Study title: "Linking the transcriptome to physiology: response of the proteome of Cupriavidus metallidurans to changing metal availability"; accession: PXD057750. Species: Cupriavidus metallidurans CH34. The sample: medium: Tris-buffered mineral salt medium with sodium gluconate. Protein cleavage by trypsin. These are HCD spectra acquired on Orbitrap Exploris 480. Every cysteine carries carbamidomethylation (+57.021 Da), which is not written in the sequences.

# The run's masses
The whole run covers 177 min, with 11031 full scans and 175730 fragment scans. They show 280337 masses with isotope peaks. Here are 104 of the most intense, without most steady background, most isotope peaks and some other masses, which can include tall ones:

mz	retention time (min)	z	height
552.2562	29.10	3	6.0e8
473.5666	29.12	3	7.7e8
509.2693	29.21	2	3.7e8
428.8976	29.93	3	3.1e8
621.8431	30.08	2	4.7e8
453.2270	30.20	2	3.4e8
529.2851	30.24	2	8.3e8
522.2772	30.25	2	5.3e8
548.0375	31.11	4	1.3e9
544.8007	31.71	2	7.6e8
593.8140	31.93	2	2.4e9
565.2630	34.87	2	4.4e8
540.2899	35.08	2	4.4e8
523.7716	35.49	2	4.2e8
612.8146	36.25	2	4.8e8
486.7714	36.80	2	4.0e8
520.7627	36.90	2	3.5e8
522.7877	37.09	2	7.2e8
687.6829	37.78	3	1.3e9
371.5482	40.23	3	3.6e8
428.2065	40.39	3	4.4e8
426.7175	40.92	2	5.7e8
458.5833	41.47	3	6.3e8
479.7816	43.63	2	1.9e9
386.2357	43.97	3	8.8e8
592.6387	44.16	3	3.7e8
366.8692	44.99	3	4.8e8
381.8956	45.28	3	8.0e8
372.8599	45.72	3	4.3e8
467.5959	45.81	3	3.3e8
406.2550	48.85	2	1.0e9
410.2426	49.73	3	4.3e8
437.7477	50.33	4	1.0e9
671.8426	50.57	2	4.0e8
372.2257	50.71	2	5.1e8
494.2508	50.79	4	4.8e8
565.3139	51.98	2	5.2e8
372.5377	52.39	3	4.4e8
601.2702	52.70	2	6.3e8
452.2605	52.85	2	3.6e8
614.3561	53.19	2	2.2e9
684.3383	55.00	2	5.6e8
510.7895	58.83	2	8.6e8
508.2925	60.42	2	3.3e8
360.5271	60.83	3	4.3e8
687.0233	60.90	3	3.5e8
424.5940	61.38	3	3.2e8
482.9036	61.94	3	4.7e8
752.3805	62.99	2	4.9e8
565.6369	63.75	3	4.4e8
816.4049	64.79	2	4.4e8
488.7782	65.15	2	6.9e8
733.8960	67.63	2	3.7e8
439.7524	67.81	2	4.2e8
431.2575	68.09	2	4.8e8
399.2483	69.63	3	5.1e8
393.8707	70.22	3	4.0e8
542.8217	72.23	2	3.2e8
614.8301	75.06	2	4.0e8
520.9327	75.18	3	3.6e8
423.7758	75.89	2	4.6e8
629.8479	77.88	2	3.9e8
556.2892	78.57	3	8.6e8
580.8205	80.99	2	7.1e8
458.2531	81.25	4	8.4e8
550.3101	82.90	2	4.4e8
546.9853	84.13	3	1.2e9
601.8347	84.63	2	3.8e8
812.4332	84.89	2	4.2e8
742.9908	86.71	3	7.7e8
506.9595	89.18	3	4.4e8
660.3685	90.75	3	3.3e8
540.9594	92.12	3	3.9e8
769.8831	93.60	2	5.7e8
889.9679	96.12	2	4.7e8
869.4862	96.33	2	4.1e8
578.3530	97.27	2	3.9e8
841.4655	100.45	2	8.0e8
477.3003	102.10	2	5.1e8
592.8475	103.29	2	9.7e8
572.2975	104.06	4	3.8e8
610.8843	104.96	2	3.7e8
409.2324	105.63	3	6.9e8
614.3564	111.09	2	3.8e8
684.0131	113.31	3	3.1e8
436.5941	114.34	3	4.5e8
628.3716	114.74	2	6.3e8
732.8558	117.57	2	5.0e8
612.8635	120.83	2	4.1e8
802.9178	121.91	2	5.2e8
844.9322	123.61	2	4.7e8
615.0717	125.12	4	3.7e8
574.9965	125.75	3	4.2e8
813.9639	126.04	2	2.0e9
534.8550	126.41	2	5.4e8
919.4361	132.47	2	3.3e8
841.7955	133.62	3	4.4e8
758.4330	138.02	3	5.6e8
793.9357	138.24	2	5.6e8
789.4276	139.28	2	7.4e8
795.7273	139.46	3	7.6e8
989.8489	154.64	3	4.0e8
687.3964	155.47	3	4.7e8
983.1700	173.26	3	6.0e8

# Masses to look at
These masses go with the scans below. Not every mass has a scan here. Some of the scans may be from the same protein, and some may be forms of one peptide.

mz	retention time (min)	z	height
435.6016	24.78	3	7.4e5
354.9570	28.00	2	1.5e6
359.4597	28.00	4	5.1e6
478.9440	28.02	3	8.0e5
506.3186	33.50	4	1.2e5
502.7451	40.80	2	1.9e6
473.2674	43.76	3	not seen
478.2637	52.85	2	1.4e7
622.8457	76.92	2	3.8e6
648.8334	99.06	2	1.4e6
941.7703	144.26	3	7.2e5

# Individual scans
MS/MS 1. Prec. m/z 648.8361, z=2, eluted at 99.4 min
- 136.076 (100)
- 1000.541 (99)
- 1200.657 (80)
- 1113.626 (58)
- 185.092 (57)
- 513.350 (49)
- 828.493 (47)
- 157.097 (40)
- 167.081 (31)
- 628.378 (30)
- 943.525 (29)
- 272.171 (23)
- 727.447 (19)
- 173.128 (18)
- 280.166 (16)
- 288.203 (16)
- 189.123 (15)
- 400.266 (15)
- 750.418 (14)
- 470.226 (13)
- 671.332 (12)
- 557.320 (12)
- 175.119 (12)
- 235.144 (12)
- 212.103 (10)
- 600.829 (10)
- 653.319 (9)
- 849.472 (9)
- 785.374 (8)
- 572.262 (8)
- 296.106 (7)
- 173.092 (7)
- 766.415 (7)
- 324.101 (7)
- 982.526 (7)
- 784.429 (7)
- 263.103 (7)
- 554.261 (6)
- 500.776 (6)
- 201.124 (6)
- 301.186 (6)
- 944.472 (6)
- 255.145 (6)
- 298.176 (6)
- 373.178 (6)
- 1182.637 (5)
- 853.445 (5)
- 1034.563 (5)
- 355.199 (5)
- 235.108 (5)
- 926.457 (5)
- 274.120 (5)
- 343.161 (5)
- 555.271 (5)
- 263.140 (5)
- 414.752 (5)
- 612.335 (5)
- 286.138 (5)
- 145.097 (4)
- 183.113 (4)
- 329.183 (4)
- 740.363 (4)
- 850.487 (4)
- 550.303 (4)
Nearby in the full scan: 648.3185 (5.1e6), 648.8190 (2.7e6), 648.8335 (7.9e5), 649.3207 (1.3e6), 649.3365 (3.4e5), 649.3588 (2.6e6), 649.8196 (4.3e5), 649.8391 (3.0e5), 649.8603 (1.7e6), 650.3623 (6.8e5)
Top candidate: FDGQVTVFDLR
Certainty: strong
Runners-up: none
Source protein: Molybdopterin-synthase adenylyltransferase (moeB, Q1LRU1)
Peak identities:
175.119 → y1
235.108 → a2
263.103 → b2
288.203 → y2
550.303 → y4
750.418 → y6
849.472 → y7
1034.563 → y9

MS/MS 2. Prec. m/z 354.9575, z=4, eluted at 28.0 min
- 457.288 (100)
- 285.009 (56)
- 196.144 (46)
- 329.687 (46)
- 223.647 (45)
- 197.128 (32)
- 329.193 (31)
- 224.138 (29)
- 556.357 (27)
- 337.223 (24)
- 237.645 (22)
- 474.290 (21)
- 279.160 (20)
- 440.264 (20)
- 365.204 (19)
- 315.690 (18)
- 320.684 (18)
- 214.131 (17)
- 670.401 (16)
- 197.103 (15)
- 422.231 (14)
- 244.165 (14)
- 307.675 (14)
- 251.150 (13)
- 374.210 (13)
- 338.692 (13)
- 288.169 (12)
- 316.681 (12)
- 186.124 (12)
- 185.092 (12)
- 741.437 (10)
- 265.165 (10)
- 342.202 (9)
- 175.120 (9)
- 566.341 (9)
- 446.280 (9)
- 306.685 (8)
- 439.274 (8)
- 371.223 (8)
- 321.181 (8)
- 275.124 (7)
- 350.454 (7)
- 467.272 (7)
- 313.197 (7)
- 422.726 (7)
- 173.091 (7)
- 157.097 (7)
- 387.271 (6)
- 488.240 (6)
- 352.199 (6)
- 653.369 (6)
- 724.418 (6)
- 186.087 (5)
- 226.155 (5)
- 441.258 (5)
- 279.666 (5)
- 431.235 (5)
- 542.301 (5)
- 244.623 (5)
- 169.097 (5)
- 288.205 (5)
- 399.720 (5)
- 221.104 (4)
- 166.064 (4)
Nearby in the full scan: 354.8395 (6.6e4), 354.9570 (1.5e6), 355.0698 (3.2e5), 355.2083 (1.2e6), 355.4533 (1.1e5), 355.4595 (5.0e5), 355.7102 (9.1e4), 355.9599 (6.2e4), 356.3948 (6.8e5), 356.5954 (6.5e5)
Top candidate: QILHT(-h2o)TANVGRPK
Certainty: weak
Runners-up: QILHTT(-h2o)ANVGRPK (very weak)
Localization is not certain.
Source protein: Molybdopterin-synthase adenylyltransferase (moeB, Q1LRU1)
Peak identities under the best match:
157.097 → int VG
173.091 → int TA
185.092 → int T(-h2o)T
186.087 → int AN
186.124 → y5(3+)
214.131 → int GR
221.104 → int HT(-h2o)
224.138 → y6(3+)
226.155 → y2-18
237.645 → b4-18(2+)
244.165 → y2
251.150 → int LH
279.160 → b5-18(2+)
288.169 → b5(2+)
313.197 → int VGR
329.687 → b6-18(2+)
337.223 → b3-18
338.692 → b6(2+)
350.454 → precursor-18(4+)
365.204 → b7-18(2+)
371.223 → y7(2+)
374.210 → b7(2+)
422.231 → b8-18(2+)
431.235 → b8(2+)
439.274 → y4-18
440.264 → y4-17
457.288 → y4
556.357 → y5
653.369 → y6-17
670.401 → y6
741.437 → y7

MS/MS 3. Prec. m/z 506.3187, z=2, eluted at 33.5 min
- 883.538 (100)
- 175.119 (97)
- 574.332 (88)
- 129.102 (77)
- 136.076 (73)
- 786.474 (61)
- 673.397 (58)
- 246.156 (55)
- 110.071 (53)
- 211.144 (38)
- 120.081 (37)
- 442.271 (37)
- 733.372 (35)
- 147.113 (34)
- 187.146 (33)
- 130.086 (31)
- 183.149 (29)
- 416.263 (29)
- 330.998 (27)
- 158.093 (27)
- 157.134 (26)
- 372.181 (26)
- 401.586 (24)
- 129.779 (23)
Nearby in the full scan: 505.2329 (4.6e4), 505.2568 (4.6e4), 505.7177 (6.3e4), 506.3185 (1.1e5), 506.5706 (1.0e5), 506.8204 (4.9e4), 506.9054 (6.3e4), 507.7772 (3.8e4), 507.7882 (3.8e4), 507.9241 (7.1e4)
Top candidate: KPLVSGAALR
Certainty: strong
Runners-up: none
Source protein: Molybdopterin-synthase adenylyltransferase (moeB, Q1LRU1)
Peak identities:
158.093 → y1-17
175.119 → y1
183.149 → int PL-28
211.144 → int PL
442.271 → y9(2+)
574.332 → y6
673.397 → y7
786.474 → y8
883.538 → y9

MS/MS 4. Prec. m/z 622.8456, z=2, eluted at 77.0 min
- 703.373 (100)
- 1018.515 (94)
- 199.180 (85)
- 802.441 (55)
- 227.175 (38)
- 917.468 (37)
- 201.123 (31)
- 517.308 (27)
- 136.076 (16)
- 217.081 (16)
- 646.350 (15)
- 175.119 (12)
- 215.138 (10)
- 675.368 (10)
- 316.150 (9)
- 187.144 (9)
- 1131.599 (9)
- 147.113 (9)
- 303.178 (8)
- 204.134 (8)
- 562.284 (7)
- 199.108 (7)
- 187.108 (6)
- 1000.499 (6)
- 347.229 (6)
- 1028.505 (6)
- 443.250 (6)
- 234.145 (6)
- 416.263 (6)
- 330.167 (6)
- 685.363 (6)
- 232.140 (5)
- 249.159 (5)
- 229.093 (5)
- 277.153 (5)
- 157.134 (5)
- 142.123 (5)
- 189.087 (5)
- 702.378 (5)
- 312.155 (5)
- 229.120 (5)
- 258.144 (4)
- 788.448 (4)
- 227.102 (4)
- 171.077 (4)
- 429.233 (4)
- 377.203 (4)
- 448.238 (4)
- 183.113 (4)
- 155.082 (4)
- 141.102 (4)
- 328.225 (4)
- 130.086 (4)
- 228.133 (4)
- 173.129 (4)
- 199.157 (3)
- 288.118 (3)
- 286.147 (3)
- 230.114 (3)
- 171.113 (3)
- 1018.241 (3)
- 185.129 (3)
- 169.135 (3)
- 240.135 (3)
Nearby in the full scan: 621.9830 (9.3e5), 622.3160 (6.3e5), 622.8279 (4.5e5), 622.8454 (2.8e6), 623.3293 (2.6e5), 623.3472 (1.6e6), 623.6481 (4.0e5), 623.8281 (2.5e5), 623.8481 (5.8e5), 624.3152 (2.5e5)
Top candidate: LLTDVGETLAGR
Certainty: very strong
Runners-up: none
Source protein: Molybdopterin-synthase adenylyltransferase (moeB, Q1LRU1)
Peak identities:
157.134 → int LA-28
175.119 → y1
185.129 → int LA
187.144 → int LT-28
189.087 → int TD-28
199.180 → a2
215.138 → int LT
217.081 → int TD
227.175 → b2
232.140 → y2
286.147 → y3-17
288.118 → int GET
303.178 → y3
312.155 → int LTD-18
316.150 → int TDV
328.225 → b3
330.167 → int LTD
416.263 → y4
429.233 → int LTDV
443.250 → b4
517.308 → y5
646.350 → y6
685.363 → y7-18
703.373 → y7
802.441 → y8
917.468 → y9
1000.499 → y10-18
1018.515 → y10
1131.599 → y11

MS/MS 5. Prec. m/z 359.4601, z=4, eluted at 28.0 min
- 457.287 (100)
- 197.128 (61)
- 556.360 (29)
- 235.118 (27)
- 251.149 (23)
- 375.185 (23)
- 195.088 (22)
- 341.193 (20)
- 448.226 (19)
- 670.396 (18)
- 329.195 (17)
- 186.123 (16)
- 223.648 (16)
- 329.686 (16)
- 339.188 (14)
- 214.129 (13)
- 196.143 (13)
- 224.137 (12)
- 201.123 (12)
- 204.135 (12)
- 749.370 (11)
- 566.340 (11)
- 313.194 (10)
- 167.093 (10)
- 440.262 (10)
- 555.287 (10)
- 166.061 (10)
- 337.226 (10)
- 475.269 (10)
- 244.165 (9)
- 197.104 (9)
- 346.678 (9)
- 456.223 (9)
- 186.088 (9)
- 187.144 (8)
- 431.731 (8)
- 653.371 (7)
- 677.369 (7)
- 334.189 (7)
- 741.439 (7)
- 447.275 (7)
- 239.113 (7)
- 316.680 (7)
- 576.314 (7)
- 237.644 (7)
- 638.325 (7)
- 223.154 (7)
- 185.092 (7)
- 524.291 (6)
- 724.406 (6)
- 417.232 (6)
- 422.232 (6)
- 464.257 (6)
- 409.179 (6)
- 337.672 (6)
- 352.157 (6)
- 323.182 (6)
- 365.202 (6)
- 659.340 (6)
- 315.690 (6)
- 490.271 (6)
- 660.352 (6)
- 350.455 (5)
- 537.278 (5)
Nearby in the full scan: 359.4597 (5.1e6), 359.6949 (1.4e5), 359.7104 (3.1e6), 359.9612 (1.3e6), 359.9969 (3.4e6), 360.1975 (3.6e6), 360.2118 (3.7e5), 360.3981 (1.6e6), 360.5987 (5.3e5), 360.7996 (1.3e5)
Top candidate: QILHTTANVGRPK
Certainty: strong
Runners-up: none
Source protein: Molybdopterin-synthase adenylyltransferase (moeB, Q1LRU1)
Peak identities:
186.123 → y5(3+)
224.137 → y6(3+)
237.644 → b4-18(2+)
244.165 → y2
337.226 → b3-18
440.262 → y4-17
457.287 → y4
475.269 → b4-17
556.360 → y5
576.314 → b5-17
653.371 → y6-17
670.396 → y6
724.406 → y7-17
741.439 → y7
Further peaks fit a co-eluting peptide: TKPHVNVGTIGHVDHGK/5 at m/z 360.00, with y2 204.135, y3 341.193, b4 464.257, y5 555.287, b6 677.369, y7 749.370

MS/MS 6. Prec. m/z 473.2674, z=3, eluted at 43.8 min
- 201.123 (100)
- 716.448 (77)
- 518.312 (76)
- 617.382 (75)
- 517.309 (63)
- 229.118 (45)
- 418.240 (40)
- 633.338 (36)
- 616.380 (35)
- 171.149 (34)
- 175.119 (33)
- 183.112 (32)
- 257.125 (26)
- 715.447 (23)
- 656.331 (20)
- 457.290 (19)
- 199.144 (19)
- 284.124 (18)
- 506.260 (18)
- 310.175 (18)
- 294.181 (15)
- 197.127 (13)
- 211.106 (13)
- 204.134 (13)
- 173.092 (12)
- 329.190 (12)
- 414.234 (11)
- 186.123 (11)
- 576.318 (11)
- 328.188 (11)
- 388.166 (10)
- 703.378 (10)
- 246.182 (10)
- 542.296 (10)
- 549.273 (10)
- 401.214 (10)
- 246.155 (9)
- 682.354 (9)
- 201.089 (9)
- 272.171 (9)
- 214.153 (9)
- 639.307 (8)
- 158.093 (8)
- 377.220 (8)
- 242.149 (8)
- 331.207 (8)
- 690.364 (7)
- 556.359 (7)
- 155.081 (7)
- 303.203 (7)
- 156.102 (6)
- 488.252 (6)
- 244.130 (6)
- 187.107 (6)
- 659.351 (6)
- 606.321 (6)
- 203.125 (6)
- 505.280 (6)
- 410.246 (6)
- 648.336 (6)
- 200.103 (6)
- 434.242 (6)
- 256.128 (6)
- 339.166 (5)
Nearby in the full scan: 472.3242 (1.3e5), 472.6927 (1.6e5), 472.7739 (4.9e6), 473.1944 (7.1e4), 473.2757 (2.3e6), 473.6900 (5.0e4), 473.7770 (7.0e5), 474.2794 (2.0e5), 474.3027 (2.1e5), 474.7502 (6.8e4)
Top candidate: (pyro)-QILHTTANVGRPK
Certainty: weak
Runners-up: none
Source protein: Molybdopterin-synthase adenylyltransferase (moeB, Q1LRU1), if the peptide is right
Peak identities:
197.127 → a2
457.290 → y4
556.359 → y5
576.318 → b5
659.351 → b6-18
Further peaks fit a co-eluting peptide: EVVVVSGVR/2 at m/z 472.28, with y1 175.119, b2 229.118, b3 328.188, y3 331.207, y4 418.240, y5 517.309, y6 616.380, y7 715.447

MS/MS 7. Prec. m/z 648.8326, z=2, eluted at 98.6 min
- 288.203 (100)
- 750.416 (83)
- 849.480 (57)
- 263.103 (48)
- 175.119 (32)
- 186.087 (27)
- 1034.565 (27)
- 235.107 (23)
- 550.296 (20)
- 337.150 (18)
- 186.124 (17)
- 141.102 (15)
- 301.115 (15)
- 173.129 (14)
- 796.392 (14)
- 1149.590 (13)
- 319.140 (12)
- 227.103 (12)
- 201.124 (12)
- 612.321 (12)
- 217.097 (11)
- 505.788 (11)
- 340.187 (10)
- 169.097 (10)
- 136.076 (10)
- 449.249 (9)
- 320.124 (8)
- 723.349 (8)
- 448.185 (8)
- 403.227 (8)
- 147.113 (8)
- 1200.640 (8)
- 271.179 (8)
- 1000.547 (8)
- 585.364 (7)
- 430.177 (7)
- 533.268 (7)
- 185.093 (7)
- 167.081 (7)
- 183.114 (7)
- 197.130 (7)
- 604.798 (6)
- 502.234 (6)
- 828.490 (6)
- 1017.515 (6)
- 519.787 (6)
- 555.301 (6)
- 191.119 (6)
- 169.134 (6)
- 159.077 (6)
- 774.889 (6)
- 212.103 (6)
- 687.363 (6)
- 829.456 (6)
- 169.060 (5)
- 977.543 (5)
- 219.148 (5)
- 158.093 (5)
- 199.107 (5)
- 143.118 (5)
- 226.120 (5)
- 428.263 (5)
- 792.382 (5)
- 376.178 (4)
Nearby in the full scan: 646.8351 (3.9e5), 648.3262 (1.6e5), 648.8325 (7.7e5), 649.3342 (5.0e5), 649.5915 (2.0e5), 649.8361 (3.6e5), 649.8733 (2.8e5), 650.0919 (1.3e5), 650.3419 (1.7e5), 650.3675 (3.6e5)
Same precursor as scan 1. Shared peaks include scan 1's b2, y1, y2, y4, y6, y7 and y9.
Top candidate: FDGQVTVFDLR
Certainty: very strong
Runners-up: none
Source protein: Molybdopterin-synthase adenylyltransferase (moeB, Q1LRU1)
Peak identities:
158.093 → y1-17
173.129 → int VT-28
175.119 → y1
183.114 → int VT-18
186.087 → int GQ
201.124 → int VT
235.107 → a2
263.103 → b2
271.179 → y2-17
288.203 → y2
301.115 → int DGQ
320.124 → b3
403.227 → y3
448.185 → b4
533.268 → y4-17
550.296 → y4
750.416 → y6
849.480 → y7
977.543 → y8
1034.565 → y9
1149.590 → y10

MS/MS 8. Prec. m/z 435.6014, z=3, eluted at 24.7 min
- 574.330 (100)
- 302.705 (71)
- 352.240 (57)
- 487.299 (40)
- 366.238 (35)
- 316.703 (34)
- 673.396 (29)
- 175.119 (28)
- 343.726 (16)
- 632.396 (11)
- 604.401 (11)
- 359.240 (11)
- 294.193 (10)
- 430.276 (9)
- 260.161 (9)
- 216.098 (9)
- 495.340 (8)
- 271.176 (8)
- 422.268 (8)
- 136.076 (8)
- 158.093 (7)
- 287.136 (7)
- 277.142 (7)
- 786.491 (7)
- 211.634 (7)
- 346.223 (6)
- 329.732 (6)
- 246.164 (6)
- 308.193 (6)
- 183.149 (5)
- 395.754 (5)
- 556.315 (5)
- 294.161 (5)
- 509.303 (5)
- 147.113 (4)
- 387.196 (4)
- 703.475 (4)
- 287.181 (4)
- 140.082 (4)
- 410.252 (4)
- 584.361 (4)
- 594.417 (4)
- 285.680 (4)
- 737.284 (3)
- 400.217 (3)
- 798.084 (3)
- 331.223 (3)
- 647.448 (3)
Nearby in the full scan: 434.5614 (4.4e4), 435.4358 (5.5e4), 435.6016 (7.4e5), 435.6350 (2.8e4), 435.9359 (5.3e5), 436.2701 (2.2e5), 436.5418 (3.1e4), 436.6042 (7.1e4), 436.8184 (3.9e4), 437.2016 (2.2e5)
Relative to scan 3, this peptide measures about 293.16 Da heavier. Recurring here: that scan's y1, y6 and y7.
Top candidate: HRKPLVSGAALR
Certainty: very strong
Runners-up: none
Source protein: Molybdopterin-synthase adenylyltransferase (moeB, Q1LRU1)
Peak identities:
158.093 → y1-17
175.119 → y1
211.634 → b3(2+)
216.098 → int SGA
260.161 → b4(2+)
271.176 → y2-17
277.142 → b2-17
287.136 → int SGAA
308.193 → b5-17(2+)
316.703 → b5(2+)
359.240 → y3
366.238 → b6(2+)
430.276 → y4
487.299 → y5
495.340 → int RKPL
509.303 → b10(2+)
556.315 → y6-18
574.330 → y6
604.401 → a5
632.396 → b5
673.396 → y7

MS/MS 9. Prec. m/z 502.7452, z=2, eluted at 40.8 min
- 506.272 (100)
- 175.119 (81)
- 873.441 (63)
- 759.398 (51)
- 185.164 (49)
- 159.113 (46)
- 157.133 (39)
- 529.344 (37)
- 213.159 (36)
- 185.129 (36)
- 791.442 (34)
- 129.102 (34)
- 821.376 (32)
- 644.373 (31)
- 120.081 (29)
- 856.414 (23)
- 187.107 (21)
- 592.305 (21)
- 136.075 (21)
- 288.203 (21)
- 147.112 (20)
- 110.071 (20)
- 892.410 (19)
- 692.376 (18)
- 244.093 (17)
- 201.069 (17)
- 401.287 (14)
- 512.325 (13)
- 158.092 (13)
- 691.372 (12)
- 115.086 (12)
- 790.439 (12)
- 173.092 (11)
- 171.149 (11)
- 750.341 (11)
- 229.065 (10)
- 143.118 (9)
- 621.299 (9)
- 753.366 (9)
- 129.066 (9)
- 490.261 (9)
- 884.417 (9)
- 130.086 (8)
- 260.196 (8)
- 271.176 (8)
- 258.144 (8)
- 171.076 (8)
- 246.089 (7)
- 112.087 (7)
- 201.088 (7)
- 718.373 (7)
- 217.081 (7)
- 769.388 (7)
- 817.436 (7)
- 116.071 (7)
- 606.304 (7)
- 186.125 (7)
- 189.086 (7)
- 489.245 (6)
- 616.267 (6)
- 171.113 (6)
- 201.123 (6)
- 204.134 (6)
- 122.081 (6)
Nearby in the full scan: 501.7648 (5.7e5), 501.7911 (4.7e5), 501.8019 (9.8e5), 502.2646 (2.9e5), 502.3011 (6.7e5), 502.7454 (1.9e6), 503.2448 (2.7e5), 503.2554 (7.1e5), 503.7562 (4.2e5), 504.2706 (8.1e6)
Top candidate: MNDDQLLR
Certainty: very strong
Runners-up: none
Source protein: Molybdopterin-synthase adenylyltransferase (moeB, Q1LRU1)
Peak identities:
112.087 → R-17 immonium
158.092 → y1-17
175.119 → y1
229.065 → b2-17
246.089 → b2
271.176 → y2-17
288.203 → y2
401.287 → y3
529.344 → y4
644.373 → y5
759.398 → y6
856.414 → y7-17
873.441 → y7
Further peaks fit a co-eluting peptide: LAAEDPSFR/2 at m/z 503.25, with b2 185.129, y4 506.272, y5 621.299, y6 750.341, y7 821.376, y8 892.410

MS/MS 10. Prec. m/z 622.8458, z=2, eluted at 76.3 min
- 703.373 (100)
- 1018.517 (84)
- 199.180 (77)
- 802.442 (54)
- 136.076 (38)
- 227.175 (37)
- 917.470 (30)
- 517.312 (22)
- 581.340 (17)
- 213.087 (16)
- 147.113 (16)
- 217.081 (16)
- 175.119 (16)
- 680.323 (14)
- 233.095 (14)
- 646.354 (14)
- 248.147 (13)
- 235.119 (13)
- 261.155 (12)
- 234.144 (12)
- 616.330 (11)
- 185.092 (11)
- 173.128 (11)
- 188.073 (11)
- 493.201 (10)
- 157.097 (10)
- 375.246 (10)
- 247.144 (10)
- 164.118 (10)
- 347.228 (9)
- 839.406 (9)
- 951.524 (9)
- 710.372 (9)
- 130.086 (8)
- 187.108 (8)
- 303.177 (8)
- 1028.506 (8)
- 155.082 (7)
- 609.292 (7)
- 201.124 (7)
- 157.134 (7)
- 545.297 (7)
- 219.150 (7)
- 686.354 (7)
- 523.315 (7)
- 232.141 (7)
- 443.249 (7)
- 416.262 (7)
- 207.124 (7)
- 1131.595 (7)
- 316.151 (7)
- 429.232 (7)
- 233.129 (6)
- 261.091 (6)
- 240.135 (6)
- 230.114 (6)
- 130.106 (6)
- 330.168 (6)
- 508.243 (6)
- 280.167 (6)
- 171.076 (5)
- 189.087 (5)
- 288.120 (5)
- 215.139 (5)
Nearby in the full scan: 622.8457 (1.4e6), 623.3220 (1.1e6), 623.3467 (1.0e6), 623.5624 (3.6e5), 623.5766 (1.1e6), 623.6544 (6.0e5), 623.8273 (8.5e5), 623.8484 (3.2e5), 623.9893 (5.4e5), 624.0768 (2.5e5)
Same precursor as scan 4. Recurring here: that scan's y4, y5, y6, y7, y8, y9, y10 and y11.
Top candidate: LLTDVGETLAGR
Certainty: very strong
Runners-up: none
Source protein: Molybdopterin-synthase adenylyltransferase (moeB, Q1LRU1)
Peak identities:
157.097 → int VG
175.119 → y1
189.087 → int TD-28
199.180 → a2
215.139 → int LT
217.081 → int TD
227.175 → b2
232.141 → y2
288.120 → int GET
303.177 → y3
316.151 → int TDV
330.168 → int LTD
416.262 → y4
429.232 → int LTDV
443.249 → b4
517.312 → y5
646.354 → y6
686.354 → y7-17
703.373 → y7
710.372 → b7-18
802.442 → y8
917.470 → y9
1018.517 → y10
1131.595 → y11

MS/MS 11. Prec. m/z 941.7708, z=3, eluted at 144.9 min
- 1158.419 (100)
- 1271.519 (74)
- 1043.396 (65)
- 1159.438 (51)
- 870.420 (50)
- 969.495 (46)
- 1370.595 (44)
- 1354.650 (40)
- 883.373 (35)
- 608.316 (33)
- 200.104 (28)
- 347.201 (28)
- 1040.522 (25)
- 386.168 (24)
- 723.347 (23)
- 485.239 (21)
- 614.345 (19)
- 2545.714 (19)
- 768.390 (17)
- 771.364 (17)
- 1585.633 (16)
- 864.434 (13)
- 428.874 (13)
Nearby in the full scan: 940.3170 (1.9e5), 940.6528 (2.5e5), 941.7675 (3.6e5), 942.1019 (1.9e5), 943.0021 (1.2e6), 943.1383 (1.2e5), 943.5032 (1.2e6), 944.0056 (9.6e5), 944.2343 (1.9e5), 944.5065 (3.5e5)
Top candidate: VGDAELDGLVAQADVVLDCCDNFATR
Certainty: strong
Runners-up: none
Source protein: Molybdopterin-synthase adenylyltransferase (moeB, Q1LRU1)
Peak identities:
200.104 → int AQ
347.201 → y3
386.168 → int AQAD
608.316 → y5
723.347 → y6
870.420 → b9
883.373 → y7
969.495 → b10
1040.522 → b11
1043.396 → y8
1158.419 → y9
1271.519 → y10
1354.650 → b14
1370.595 → y11

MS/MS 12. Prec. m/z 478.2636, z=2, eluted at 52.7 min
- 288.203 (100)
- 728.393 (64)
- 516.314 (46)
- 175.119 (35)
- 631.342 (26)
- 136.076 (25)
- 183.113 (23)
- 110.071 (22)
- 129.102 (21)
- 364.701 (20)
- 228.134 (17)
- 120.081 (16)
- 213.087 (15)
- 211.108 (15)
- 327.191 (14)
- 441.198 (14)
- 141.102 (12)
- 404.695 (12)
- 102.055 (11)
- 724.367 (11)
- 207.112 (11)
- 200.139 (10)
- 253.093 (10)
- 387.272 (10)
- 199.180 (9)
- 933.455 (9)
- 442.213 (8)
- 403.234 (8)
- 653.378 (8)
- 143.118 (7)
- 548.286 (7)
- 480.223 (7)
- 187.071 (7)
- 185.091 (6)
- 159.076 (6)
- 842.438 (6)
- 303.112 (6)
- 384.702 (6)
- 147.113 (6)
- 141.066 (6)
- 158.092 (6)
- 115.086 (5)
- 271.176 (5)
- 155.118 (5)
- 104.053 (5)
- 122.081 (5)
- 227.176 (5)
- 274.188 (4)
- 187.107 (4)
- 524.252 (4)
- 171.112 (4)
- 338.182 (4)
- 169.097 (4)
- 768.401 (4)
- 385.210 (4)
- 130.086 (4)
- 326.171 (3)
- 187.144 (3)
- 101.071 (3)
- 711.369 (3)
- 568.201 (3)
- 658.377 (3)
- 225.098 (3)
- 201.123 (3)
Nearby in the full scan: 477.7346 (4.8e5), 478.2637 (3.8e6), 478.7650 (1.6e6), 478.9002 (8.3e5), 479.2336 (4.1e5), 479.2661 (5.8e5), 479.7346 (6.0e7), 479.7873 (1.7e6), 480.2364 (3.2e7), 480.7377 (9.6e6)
Top candidate: INPDIDIR
Certainty: very strong
Runners-up: none
Source protein: Molybdopterin-synthase adenylyltransferase (moeB, Q1LRU1)
Peak identities:
158.092 → y1-17
175.119 → y1
185.091 → int PD-28
200.139 → a2
211.108 → b2-17
213.087 → int PD
228.134 → b2
271.176 → y2-17
288.203 → y2
326.171 → int PDI
364.701 → y6(2+)
403.234 → y3
441.198 → int PDID
516.314 → y4
631.342 → y5
711.369 → y6-17
728.393 → y6
842.438 → y7

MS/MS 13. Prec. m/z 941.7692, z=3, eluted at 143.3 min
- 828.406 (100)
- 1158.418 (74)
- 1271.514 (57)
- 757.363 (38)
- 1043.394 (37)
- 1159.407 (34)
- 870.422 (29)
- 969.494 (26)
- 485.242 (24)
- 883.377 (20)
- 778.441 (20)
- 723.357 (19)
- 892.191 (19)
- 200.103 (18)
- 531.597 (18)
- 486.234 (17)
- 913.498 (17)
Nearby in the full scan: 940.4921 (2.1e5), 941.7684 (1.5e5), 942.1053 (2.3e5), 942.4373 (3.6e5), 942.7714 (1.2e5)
Same precursor as scan 11, but 2 min earlier. The peaks in common include that scan's b9, b10, y7, y8, y9 and y10.
Top candidate: VGDAELDGLVAQADVVLDCCDNFATR
Certainty: weak
Runners-up: none
Source protein: Molybdopterin-synthase adenylyltransferase (moeB, Q1LRU1), if the peptide is right
Peak identities:
200.103 → int AQ
870.422 → b9
883.377 → y7
969.494 → b10
1043.394 → y8
1158.418 → y9
1271.514 → y10

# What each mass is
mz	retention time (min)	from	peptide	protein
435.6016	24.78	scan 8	HRKPLVSGAALR	moeB
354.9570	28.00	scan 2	QILHT(-h2o)TANVGRPK (site uncertain)	moeB
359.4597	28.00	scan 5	QILHTTANVGRPK	moeB
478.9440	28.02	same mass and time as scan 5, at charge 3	QILHTTANVGRPK	moeB
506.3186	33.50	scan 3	KPLVSGAALR	moeB
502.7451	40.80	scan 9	MNDDQLLR	moeB
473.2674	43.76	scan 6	(pyro)-QILHTTANVGRPK (uncertain)	moeB, if the peptide is right
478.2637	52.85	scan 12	INPDIDIR	moeB
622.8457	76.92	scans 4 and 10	LLTDVGETLAGR	moeB
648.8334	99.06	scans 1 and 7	FDGQVTVFDLR	moeB
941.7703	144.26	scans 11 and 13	VGDAELDGLVAQADVVLDCCDNFATR	moeB

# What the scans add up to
- Scans 1, 2, 3, 4, 5, 7, 8, 9, 10, 11 and 12: 8 peptides of Molybdopterin-synthase adenylyltransferase (moeB, Q1LRU1). These scans cover residues 1-8, 71-83, 94-101, 107-132, 142-164 and 210-221 of its 250 residues. Scans 6 and 13 may belong here too.